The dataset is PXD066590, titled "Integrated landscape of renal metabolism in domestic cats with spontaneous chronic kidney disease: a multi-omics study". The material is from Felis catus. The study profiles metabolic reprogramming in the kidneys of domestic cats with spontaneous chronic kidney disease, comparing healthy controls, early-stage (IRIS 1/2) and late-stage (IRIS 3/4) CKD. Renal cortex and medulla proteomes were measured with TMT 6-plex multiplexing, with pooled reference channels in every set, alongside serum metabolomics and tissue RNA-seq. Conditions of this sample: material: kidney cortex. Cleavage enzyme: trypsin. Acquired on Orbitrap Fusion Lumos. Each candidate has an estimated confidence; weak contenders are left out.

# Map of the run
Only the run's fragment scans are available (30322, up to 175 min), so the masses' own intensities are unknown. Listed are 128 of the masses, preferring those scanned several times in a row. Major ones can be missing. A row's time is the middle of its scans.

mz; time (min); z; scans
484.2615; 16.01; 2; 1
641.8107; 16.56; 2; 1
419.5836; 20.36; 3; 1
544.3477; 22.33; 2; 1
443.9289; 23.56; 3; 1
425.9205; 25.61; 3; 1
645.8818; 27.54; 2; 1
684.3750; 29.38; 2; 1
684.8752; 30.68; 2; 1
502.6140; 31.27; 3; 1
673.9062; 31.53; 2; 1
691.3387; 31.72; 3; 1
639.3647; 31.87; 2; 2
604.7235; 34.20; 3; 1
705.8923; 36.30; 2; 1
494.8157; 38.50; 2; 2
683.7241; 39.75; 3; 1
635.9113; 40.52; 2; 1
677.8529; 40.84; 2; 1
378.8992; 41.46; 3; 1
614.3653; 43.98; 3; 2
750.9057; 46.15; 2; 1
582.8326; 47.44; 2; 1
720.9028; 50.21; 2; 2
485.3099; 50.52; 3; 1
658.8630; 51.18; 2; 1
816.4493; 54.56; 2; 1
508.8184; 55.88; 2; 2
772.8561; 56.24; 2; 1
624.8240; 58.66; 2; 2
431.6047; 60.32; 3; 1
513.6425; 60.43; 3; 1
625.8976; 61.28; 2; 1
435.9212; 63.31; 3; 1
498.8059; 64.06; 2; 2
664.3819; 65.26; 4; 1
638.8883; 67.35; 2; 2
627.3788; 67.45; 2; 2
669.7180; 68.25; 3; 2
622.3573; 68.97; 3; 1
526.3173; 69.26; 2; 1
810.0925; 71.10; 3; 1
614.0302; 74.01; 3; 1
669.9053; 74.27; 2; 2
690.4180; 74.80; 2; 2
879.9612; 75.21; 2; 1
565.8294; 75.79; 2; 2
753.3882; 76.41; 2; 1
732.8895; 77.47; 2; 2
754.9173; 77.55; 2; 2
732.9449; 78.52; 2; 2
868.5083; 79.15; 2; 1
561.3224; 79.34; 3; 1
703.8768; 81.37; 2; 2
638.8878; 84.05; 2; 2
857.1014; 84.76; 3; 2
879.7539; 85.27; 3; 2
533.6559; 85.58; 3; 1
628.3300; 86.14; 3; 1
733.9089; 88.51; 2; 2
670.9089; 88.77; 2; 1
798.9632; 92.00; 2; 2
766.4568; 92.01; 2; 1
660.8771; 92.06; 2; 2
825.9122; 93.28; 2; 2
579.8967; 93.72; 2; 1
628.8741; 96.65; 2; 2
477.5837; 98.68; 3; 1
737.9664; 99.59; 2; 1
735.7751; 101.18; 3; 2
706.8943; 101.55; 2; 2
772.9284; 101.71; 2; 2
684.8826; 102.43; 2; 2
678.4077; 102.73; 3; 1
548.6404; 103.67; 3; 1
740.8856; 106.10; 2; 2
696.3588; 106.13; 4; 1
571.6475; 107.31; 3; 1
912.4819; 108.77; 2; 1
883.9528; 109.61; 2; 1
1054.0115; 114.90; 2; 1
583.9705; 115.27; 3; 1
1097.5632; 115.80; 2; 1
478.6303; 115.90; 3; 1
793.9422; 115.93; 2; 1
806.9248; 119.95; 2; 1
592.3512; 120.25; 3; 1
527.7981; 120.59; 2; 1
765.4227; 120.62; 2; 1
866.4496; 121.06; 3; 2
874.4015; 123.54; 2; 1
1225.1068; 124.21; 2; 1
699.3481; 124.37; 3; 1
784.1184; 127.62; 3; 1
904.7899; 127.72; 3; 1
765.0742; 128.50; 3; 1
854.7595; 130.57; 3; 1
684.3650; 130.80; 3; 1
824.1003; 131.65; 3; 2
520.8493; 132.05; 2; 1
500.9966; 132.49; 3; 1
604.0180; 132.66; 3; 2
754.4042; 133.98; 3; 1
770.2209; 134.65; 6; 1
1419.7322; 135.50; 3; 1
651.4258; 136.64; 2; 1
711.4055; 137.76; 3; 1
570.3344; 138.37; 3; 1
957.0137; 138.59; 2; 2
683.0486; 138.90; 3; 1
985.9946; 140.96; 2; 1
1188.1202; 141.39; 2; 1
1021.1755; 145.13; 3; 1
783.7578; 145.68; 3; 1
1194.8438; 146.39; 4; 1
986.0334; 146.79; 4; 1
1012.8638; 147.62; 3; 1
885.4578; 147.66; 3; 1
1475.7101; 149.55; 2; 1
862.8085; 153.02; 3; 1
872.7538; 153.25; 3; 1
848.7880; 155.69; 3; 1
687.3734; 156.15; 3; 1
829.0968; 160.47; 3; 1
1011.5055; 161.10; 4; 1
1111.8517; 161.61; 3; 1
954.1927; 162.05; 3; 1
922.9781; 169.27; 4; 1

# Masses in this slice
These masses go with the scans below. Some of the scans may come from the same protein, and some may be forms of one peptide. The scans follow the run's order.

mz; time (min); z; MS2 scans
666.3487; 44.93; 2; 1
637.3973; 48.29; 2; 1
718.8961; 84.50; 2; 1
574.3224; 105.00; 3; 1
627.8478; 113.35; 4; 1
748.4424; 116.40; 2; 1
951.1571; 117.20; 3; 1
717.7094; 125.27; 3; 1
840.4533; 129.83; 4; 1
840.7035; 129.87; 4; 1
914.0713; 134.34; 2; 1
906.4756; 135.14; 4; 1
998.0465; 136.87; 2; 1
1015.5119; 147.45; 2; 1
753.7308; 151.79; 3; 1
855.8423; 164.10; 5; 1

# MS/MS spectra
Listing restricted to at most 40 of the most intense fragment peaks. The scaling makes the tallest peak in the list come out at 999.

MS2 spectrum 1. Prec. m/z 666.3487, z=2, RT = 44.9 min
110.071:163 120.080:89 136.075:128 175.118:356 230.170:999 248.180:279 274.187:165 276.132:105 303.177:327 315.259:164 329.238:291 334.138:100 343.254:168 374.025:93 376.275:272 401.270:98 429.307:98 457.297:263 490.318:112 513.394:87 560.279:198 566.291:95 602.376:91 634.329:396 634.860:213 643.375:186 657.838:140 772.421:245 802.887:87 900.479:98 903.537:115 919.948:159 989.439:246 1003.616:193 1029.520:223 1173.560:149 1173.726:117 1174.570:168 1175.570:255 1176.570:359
Assignments: {"y1 +R": 175.12, "y2 +Q": 303.18, "y4 +QE": 560.28, "y7 +NWE": 989.44, "b1 +(tmt)-L": 343.25, "b2 +N": 457.30, "b3 +W": 643.38, "b4 +E": 772.42, "b5 +Q": 900.48, "b6 +E": 1029.52, "a1": 315.26, "precursor-NH3²⁺": 657.84, "whole tag": 230.17}
Proposed peptides:
- (tmt)-LNWEQEQR, 0.99
Source protein: Golgin subfamily A conserved domain-containing protein (A0ABI8ADE8)

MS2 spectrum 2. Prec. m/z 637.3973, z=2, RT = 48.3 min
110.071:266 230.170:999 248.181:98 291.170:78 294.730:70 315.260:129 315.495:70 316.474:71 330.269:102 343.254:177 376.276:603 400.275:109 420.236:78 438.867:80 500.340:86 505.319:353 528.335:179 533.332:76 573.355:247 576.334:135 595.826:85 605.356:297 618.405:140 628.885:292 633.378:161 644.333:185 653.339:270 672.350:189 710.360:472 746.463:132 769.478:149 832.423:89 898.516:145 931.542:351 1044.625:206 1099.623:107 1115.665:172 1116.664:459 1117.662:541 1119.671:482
Assignments: {"y1 +K(tmt)": 376.28, "y2 +E": 505.32, "y3 +Q": 633.38, "y4 +L": 746.46, "y6 +GQ": 931.54, "b1 +(tmt)-L": 343.25, "b2 +G": 400.28, "b3 +Q": 528.34, "b5 +LQ": 769.48, "b6 +E": 898.52, "a1": 315.26, "a3": 500.34, "precursor-NH3²⁺": 628.89, "whole tag": 230.17}
Proposed peptides:
- (tmt)-LGQLQEK(tmt), 0.99
Source protein: Golgin subfamily A conserved domain-containing protein (A0ABI8ADE8)

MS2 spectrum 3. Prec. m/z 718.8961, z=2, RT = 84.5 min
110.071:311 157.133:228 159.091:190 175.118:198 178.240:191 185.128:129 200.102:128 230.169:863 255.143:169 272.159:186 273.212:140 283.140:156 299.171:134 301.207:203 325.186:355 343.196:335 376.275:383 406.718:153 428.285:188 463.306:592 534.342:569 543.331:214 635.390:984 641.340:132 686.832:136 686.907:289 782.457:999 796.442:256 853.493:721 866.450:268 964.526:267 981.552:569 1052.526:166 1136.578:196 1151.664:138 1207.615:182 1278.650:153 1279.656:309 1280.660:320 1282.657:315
Assignments: {"y1 +R": 175.12, "y7": 796.44, "y11": 1136.58, "b1 +(tmt)-A": 301.21, "b5": 641.34, "b8 +GPA": 866.45, "b9 +W": 1052.53, "y2-NH3": 255.14, "a1": 273.21, "W immonium": 159.09, "whole tag": 230.17}
Proposed peptides:
- (tmt)-AGGPEGPAWLPR, 0.90
Source protein: Tubulin--tyrosine ligase-like protein 12 SET-like domain-containing protein (TTLL12, A0ABI7ZRJ5)

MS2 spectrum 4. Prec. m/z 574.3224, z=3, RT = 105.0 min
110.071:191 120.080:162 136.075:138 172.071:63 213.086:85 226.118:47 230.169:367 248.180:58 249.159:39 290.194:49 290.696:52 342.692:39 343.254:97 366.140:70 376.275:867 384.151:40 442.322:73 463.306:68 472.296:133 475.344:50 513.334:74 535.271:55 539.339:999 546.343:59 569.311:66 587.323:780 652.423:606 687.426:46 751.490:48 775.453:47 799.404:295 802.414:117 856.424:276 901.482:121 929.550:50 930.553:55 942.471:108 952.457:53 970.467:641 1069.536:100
Assignments: {"y1 +K(tmt)": 376.28, "y2 +Y": 539.34, "y3 +L": 652.42, "y4 +V": 751.49, "b1 +(tmt)-L": 343.25, "b2 +E": 472.30, "b3 +D": 587.32, "b5 +PD": 799.40, "b6 +G": 856.42, "b7 +N": 970.47, "b8 +V": 1069.54, "b3-H2O": 569.31, "b7-H2O": 952.46, "a7": 942.47, "int GN": 172.07, "int DP": 213.09, "int PDGN": 384.15, "Y immonium": 136.08, "whole tag": 230.17}
Proposed peptides:
- (tmt)-LEDPDGNVLYK(tmt), 0.99
Source protein: GOLD domain-containing protein (TMED7, A0ABI7Y1Z9)

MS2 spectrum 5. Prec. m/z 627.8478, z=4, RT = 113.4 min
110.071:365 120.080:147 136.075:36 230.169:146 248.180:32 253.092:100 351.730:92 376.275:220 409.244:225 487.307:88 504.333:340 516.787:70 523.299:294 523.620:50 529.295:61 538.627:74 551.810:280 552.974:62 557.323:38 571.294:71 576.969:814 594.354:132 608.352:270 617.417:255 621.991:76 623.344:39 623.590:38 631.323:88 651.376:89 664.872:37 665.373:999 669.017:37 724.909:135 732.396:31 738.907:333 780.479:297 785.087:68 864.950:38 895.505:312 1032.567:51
Assignments: {"y1 +K(tmt)": 376.28, "y2 +Q": 504.33, "y3 +L": 617.42, "y4 +Y": 780.48, "y5 +D": 895.51, "y6 +H": 1032.57, "y6²⁺": 516.79, "y10²⁺": 732.40, "b2²⁺ +(tmt)-K(tmt)D": 351.73, "b3²⁺ +D": 409.24, "b5²⁺ +LD": 523.30, "b6²⁺ +G": 551.81, "b7²⁺ +I": 608.35, "b8²⁺ +N": 665.37, "b9²⁺ +F": 738.91, "b10³⁺ +H": 538.63, "b11²⁺ +D": 864.95, "b11³⁺": 576.97, "b12³⁺ +Y": 631.32, "b13³⁺ +L": 669.02, "y2-NH3": 487.31, "precursor-H2O⁴⁺": 623.34, "precursor-NH3⁴⁺": 623.59, "int HD": 253.09, "H immonium": 110.07, "F immonium": 120.08, "Y immonium": 136.08, "whole tag": 230.17}
Proposed peptides:
- (tmt)-K(tmt)DDLDGINFHDYLQK(tmt), 0.99
Source protein: AIG1-type G domain-containing protein (A0ABI8AAE0)

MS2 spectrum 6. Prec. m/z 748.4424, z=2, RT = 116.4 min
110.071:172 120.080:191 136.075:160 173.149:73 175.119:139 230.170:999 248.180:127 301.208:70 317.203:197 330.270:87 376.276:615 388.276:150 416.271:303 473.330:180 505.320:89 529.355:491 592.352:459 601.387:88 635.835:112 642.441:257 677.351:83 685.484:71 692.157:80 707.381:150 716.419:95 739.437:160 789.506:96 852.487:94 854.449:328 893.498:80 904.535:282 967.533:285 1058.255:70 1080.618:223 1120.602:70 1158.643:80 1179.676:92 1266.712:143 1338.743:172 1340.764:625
Assignments: {"y1 +K(tmt)": 376.28, "y2 +E": 505.32, "y3 +S": 592.35, "y4 +D": 707.38, "y5 +F": 854.45, "y6 +L": 967.53, "y7 +L": 1080.62, "y8 +V": 1179.68, "b1 +(tmt)-S": 317.20, "b2 +V": 416.27, "b3 +L": 529.36, "b4 +L": 642.44, "b5 +F": 789.51, "b6 +D": 904.54, "b8 +SE": 1120.60, "a2": 388.28, "precursor-H2O²⁺": 739.44, "F immonium": 120.08, "whole tag": 230.17}
Proposed peptides:
- (tmt)-SVLLFDSEK(tmt), 0.99
Source protein: Aminopeptidase (ERAP1, A0ABI7WVQ6)

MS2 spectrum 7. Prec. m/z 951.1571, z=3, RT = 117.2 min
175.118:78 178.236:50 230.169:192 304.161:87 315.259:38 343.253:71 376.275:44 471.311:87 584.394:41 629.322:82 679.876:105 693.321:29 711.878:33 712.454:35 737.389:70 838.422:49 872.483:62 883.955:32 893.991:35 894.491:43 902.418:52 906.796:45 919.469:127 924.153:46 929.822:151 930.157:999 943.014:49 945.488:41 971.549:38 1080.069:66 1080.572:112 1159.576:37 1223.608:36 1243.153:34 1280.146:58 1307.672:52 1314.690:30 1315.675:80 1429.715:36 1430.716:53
Assignments: {"y1 +R": 175.12, "y2 +E": 304.16, "y5 +M(ox)LE": 693.32, "y10²⁺": 711.88, "b1 +(tmt)-L": 343.25, "b2 +Q": 471.31, "b3 +I": 584.39, "b4 +Q": 712.45, "b5 +C(cam)": 872.48, "b6 +V": 971.55, "b9 +VED": 1314.69, "b10 +D": 1429.72, "b11²⁺ +K(tmt)": 893.99, "b15²⁺": 1080.07, "y5-CH4SO": 629.32, "y8-CH4SO": 902.42, "y10-CH4SO²⁺": 679.88, "a1": 315.26, "precursor-CH4SO³⁺": 929.82, "whole tag": 230.17, "b11²⁺+i": 894.49, "b15²⁺+i": 1080.57, "b10+i": 1430.72}
Proposed peptides:
- (tmt)-LQIQC(cam)VVEDDK(tmt)VGTDM(ox)LEER, 0.99
Source protein: Elongation factor 1-beta (EEF1B2, A0ABI7ZC41)

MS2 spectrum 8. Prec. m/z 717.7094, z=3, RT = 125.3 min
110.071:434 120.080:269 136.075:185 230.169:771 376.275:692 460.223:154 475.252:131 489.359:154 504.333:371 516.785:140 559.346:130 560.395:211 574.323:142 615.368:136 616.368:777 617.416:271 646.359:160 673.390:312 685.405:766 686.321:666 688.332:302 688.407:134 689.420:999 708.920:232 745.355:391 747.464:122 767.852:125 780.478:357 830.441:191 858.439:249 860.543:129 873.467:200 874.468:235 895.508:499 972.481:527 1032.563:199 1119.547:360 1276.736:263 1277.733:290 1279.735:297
Against scan 5, this peptide measures about 357.26 Da lighter. Shared peaks include that scan's y1, y2, y3, y4, y5, y6 and y6²⁺. Moved by the same mass, divided by the ion's charge: that scan's b11²⁺ to 686.32 (b10²⁺ here).
Assignments: {"y1 +K(tmt)": 376.28, "y2 +Q": 504.33, "y3 +L": 617.42, "y4 +Y": 780.48, "y5 +D": 895.51, "y6 +H": 1032.56, "y6²⁺": 516.79, "b2 +(tmt)-DD": 460.22, "b4 +LD": 688.33, "b5 +G": 745.36, "b6 +I": 858.44, "b7 +N": 972.48, "b8 +F": 1119.55, "b10²⁺ +HD": 686.32, "b11²⁺ +Y": 767.85, "a6": 830.44, "H immonium": 110.07, "F immonium": 120.08, "Y immonium": 136.08, "whole tag": 230.17}
Proposed peptides:
- (tmt)-DDLDGINFHDYLQK(tmt), 0.99
Source protein: AIG1-type G domain-containing protein (A0ABI8AAE0)

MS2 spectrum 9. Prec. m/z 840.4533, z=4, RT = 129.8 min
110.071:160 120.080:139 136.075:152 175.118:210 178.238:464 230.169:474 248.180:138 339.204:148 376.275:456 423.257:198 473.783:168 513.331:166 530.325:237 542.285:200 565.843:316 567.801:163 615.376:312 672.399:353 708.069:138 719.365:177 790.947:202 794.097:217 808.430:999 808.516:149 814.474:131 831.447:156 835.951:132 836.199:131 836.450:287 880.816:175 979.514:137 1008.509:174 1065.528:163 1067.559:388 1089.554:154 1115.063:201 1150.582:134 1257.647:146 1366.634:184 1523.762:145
Assignments: {"y1 +R": 175.12, "y6": 719.37, "y8 +FL": 979.51, "y11 +EEE": 1366.63, "y14²⁺ +YEK(tmt)": 1008.51, "y15²⁺ +N": 1065.53, "y16²⁺ +V": 1115.06, "y17²⁺ +A": 1150.58, "y19²⁺ +TL": 1257.65, "b3²⁺ +(tmt)-EK(tmt)E": 423.26, "b4²⁺ +T": 473.78, "b5²⁺ +L": 530.33, "b6²⁺ +A": 565.84, "b7²⁺ +V": 615.38, "b8²⁺ +N": 672.40, "b12³⁺": 708.07, "b14³⁺ +EE": 794.10, "b16³⁺ +FL": 880.82, "precursor-H2O⁴⁺": 835.95, "precursor-NH3⁴⁺": 836.20, "F immonium": 120.08, "Y immonium": 136.08, "whole tag": 230.17, "precursor-NH3⁴⁺+i": 836.45}
Proposed peptides:
- (tmt)-EK(tmt)ETLAVNYEK(tmt)EEEFLTNELSR, 0.99
Source protein: Coiled-coil domain containing 6 (CCDC6, A0ABI7XRV0)

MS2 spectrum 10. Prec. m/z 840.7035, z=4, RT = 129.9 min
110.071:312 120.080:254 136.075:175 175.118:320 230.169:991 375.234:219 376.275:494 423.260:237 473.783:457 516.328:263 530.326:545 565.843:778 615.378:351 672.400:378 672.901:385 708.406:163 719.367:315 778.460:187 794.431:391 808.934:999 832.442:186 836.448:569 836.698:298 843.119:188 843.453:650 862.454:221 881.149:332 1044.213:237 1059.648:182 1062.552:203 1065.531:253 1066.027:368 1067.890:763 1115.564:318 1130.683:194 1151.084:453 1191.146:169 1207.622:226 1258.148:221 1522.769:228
Compared with scan 9, this peptide measures about 1.00 Da heavier. Shared peaks include that scan's b3²⁺, b4²⁺, b5²⁺, b6²⁺, b7²⁺, y1 and y6. Shifted by that mass, divided by the ion's charge: that scan's b8²⁺ to 672.90, b12³⁺ to 708.41, b14³⁺ to 794.43, b16³⁺ to 881.15, y15²⁺ to 1066.03.
Assignments: {"y1 +R": 175.12, "y3 +LS": 375.23, "y6 +TNE": 719.37, "y7 +L": 832.44, "y12²⁺": 862.45, "y15²⁺ +N(deam)YE": 1066.03, "y16²⁺ +V": 1115.56, "y17²⁺ +A": 1151.08, "y18²⁺ +L": 1207.62, "y19²⁺ +T": 1258.15, "b3²⁺ +(tmt)-EK(tmt)E": 423.26, "b4²⁺ +T": 473.78, "b5 +L": 1059.65, "b5²⁺": 530.33, "b6 +A": 1130.68, "b6²⁺": 565.84, "b7²⁺ +V": 615.38, "b8²⁺ +N(deam)": 672.90, "b12³⁺": 708.41, "b14²⁺ +EE": 1191.15, "b14³⁺": 794.43, "b15³⁺ +F": 843.45, "b16³⁺ +L": 881.15, "b21³⁺": 1062.55, "precursor-NH3⁴⁺": 836.45, "F immonium": 120.08, "Y immonium": 136.08, "whole tag": 230.17, "precursor-NH3⁴⁺+i": 836.70}
Proposed peptides:
- (tmt)-EK(tmt)ETLAVN(deam)YEK(tmt)EEEFLTNELSR, 0.75
- (tmt)-EK(tmt)ETLAVNYEK(tmt)EEEFLTNELSR selected as M+1, 0.20
Source protein: Coiled-coil domain containing 6 (CCDC6, A0ABI7XRV0)

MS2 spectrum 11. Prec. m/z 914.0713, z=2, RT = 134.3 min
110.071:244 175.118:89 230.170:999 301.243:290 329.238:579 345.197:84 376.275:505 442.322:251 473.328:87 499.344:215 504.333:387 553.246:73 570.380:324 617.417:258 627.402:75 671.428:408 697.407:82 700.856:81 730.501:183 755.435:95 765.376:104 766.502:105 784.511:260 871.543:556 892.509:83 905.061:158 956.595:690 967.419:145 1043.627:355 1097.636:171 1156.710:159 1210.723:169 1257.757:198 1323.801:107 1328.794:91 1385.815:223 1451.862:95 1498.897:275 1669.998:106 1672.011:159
Assignments: {"y1 +K(tmt)": 376.28, "y2 +Q": 504.33, "y3 +I": 617.42, "y4 +L": 730.50, "y6 +PE": 956.60, "y7 +S": 1043.63, "y8 +L": 1156.71, "y9 +T": 1257.76, "y10 +A": 1328.79, "y11 +G": 1385.82, "y12 +L": 1498.90, "b1 +(tmt)-V": 329.24, "b2 +L": 442.32, "b3 +G": 499.34, "b4 +A": 570.38, "b5 +T": 671.43, "b6 +L": 784.51, "b7 +S": 871.54, "b9 +PE": 1097.64, "b10 +L": 1210.72, "b11 +I": 1323.80, "b12 +Q": 1451.86, "b6-H2O": 766.50, "a1": 301.24, "precursor-H2O²⁺": 905.06, "whole tag": 230.17}
Proposed peptides:
- (tmt)-VLGATLSPELIQK(tmt), 0.99
Source protein: Aminopeptidase (NPEPPS, A0ABI7XWW4)

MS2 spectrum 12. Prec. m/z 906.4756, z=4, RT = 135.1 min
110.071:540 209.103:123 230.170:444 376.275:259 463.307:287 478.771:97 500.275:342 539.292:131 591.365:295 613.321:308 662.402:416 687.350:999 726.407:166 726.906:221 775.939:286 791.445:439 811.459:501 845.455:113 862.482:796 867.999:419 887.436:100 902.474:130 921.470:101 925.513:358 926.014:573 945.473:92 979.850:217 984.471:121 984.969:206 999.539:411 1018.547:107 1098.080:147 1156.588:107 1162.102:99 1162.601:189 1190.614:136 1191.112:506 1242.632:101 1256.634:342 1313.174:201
Assignments: {"y1 +K(tmt)": 376.28, "y2 +S": 463.31, "y3 +Q": 591.37, "y4 +A": 662.40, "y5 +E": 791.45, "y6 +A": 862.48, "y7 +H": 999.54, "y7²⁺": 500.28, "y15²⁺": 887.44, "b5": 687.35, "b7²⁺ +LR": 478.77, "b10²⁺ +PGD": 613.32, "b12²⁺ +II": 726.41, "b13²⁺ +V": 775.94, "b14²⁺ +A": 811.46, "b15²⁺ +I": 868.00, "b16²⁺ +N(deam)": 925.51, "b18²⁺ +GE": 1018.55, "b21²⁺ +SAE": 1162.10, "b22²⁺ +G": 1190.61, "y6-NH3": 845.46, "y21-NH3²⁺": 1191.11, "int HA": 209.10, "H immonium": 110.07, "whole tag": 230.17, "b12²⁺+i": 726.91, "b16²⁺+i": 926.01, "b21²⁺+i": 1162.60}
Proposed peptides:
- (tmt)-AEAADLRPGDIIVAIN(deam)GESAEGMLHAEAQSK(tmt), 0.95
Source protein: PDZ and LIM domain protein 2 (A0ABI8A1V2)

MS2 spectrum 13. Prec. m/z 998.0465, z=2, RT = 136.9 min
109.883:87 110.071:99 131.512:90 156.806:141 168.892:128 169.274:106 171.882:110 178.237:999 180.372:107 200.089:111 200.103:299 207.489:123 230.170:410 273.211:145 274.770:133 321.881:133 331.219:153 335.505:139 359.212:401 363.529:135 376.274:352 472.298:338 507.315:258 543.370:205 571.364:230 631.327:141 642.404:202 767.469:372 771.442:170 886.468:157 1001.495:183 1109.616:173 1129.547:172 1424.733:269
Assignments: {"y1 +K(tmt)": 376.27, "y2 +M": 507.32, "y4 +FL": 767.47, "y7 +DQV": 1109.62, "y10 +AED": 1424.73, "b1 +(tmt)-E": 359.21, "b2 +I": 472.30, "b3 +V": 571.36, "b4 +A": 642.40, "b5 +E": 771.44, "b6 +D": 886.47, "b7 +D": 1001.50, "b8 +Q": 1129.55, "a1": 331.22, "a3": 543.37, "whole tag": 230.17}
Proposed peptides:
- (tmt)-EIVAEDDQVFLMK(tmt), 0.99
Source protein: Dynein light intermediate chain (DYNC1LI1, A0ABI7WZB2)

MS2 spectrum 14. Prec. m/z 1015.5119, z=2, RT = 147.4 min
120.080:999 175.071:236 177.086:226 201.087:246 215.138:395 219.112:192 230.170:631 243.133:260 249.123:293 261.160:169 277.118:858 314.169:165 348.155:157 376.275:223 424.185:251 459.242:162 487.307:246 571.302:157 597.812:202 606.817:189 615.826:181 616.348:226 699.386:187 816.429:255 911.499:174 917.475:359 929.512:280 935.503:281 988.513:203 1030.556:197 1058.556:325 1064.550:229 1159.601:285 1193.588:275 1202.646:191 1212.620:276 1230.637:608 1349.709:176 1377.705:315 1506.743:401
Assignments: {"y2 +SA": 177.09, "b2 +EL": 243.13, "b3 +A": 314.17, "b6 +EEK(tmt)": 929.51, "b7 +E": 1058.56, "b8 +T": 1159.60, "b9 +A": 1230.64, "b9²⁺": 615.83, "b10 +F": 1377.71, "b11 +E": 1506.74, "b6-H2O": 911.50, "b8-H2O²⁺": 571.30, "b9-H2O": 1212.62, "b9-H2O²⁺": 606.82, "a2": 215.14, "a7": 1030.56, "a9": 1202.65, "a10": 1349.71, "int SS": 175.07, "int AE": 201.09, "int AF": 219.11, "int FE-CO": 249.12, "int FL": 261.16, "int FE": 277.12, "int AFE": 348.16, "int FEF": 424.19, "int EK(tmt)": 487.31, "int EEK(tmt)": 616.35, "F immonium": 120.08, "whole tag": 230.17}
Proposed peptides:
- ELAEEK(tmt)ETAFEFLSSA, 0.99
Source protein: Malate dehydrogenase, cytoplasmic (MDH1, Q7YRU4)

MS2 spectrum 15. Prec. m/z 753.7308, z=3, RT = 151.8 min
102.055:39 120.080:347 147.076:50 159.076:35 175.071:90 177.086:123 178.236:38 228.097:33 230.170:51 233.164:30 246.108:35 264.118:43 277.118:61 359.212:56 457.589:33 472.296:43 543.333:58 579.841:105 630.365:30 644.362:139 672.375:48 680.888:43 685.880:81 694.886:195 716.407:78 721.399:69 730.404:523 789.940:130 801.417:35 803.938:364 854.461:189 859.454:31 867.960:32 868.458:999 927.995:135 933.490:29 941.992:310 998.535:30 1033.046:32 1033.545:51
Compared with scan 14, the neutral mass is about 229.16 Da heavier. Shared peaks include that scan's y2. Shifted by that mass, divided by the ion's charge: that scan's b2 to 472.30, b3 to 543.33, b9²⁺ to 730.40.
Assignments: {"y2 +SA": 177.09, "y3 +S": 264.12, "b1 +(tmt)-E": 359.21, "b2 +L": 472.30, "b3 +A": 543.33, "b4 +E": 672.38, "b5 +E": 801.42, "b6²⁺ +K(tmt)": 579.84, "b7²⁺ +E": 644.36, "b8²⁺ +T": 694.89, "b9²⁺ +A": 730.40, "b10²⁺ +F": 803.94, "b11²⁺ +E": 868.46, "b12²⁺ +F": 941.99, "b13²⁺ +L": 998.54, "y2-H2O": 159.08, "y3-H2O": 246.11, "b8-H2O²⁺": 685.88, "b9-H2O²⁺": 721.40, "b11-H2O²⁺": 859.45, "b14-H2O²⁺": 1033.05, "b14-NH3²⁺": 1033.55, "int SS-CO": 147.08, "int SS": 175.07, "int FE": 277.12, "E immonium": 102.06, "F immonium": 120.08, "whole tag": 230.17}
Proposed peptides:
- (tmt)-ELAEEK(tmt)ETAFEFLSSA, 0.99
Source protein: Malate dehydrogenase, cytoplasmic (MDH1, Q7YRU4)

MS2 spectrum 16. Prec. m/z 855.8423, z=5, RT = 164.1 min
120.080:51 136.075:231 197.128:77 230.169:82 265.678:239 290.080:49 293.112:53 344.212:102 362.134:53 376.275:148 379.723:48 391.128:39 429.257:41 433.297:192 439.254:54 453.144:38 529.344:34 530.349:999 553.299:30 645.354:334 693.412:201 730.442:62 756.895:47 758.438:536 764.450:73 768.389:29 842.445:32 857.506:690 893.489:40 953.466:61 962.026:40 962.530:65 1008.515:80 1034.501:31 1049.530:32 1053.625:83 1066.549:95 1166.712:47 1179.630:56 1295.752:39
Assignments: {"y1 +K(tmt)": 376.28, "y2 +G": 433.30, "y3 +P": 530.35, "y3²⁺": 265.68, "y4 +Y": 693.41, "y5 +A": 764.45, "y6 +E": 893.49, "y7 +D": 1008.52, "b1 +(tmt)-N": 344.21, "b4 +PFG": 645.35, "b5 +L": 758.44, "b6 +V": 857.51, "b8 +PV": 1053.63, "b9 +L": 1166.71, "b10 +E": 1295.75, "a5": 730.44, "int VP": 197.13, "int C(cam)E": 290.08, "int YE": 293.11, "int TC(cam)E": 391.13, "int PVLE": 439.25, "int C(cam)EY": 453.14, "int PVLEN": 553.30, "F immonium": 120.08, "Y immonium": 136.08, "whole tag": 230.17}
Proposed peptides:
- (tmt)-NPFGLVPVLENSQGQLIYESAITC(cam)EYLDEAYPGK(tmt) selected as M+2, 0.90
Source protein: Glutathione-dependent dehydroascorbate reductase (GSTO1, A0ABI7VZB1)

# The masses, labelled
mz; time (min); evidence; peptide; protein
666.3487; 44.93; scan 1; (tmt)-LNWEQEQR; Golgin subfamily A conserved domain-containing protein (A0ABI8ADE8)
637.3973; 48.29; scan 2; (tmt)-LGQLQEK(tmt); Golgin subfamily A conserved domain-containing protein (A0ABI8ADE8)
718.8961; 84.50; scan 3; (tmt)-AGGPEGPAWLPR; TTLL12
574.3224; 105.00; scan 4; (tmt)-LEDPDGNVLYK(tmt); TMED7
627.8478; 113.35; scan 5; (tmt)-K(tmt)DDLDGINFHDYLQK(tmt); AIG1-type G domain-containing protein (A0ABI8AAE0)
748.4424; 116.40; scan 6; (tmt)-SVLLFDSEK(tmt); ERAP1
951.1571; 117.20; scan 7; (tmt)-LQIQC(cam)VVEDDK(tmt)VGTDM(ox)LEER; EEF1B2
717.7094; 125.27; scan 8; (tmt)-DDLDGINFHDYLQK(tmt); AIG1-type G domain-containing protein (A0ABI8AAE0)
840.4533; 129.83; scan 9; (tmt)-EK(tmt)ETLAVNYEK(tmt)EEEFLTNELSR; CCDC6
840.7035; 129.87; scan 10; (tmt)-EK(tmt)ETLAVN(deam)YEK(tmt)EEEFLTNELSR (uncertain); CCDC6
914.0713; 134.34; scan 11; (tmt)-VLGATLSPELIQK(tmt); NPEPPS
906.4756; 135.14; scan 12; (tmt)-AEAADLRPGDIIVAIN(deam)GESAEGMLHAEAQSK(tmt); PDZ and LIM domain protein 2 (A0ABI8A1V2)
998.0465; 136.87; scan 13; (tmt)-EIVAEDDQVFLMK(tmt); DYNC1LI1
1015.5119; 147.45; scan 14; ELAEEK(tmt)ETAFEFLSSA; MDH1
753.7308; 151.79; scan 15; (tmt)-ELAEEK(tmt)ETAFEFLSSA; MDH1
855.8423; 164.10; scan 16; (tmt)-NPFGLVPVLENSQGQLIYESAITC(cam)EYLDEAYPGK(tmt) selected as M+2; GSTO1

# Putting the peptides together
- Scans 1 and 2: 2 peptides of Golgin subfamily A conserved domain-containing protein (A0ABI8ADE8). These scans cover residues 519-526 and 607-613 of its 1014 residues.
- Scans 5 and 8: 2 peptides of AIG1-type G domain-containing protein (A0ABI8AAE0). These scans cover residues 276-290 of its 447 residues.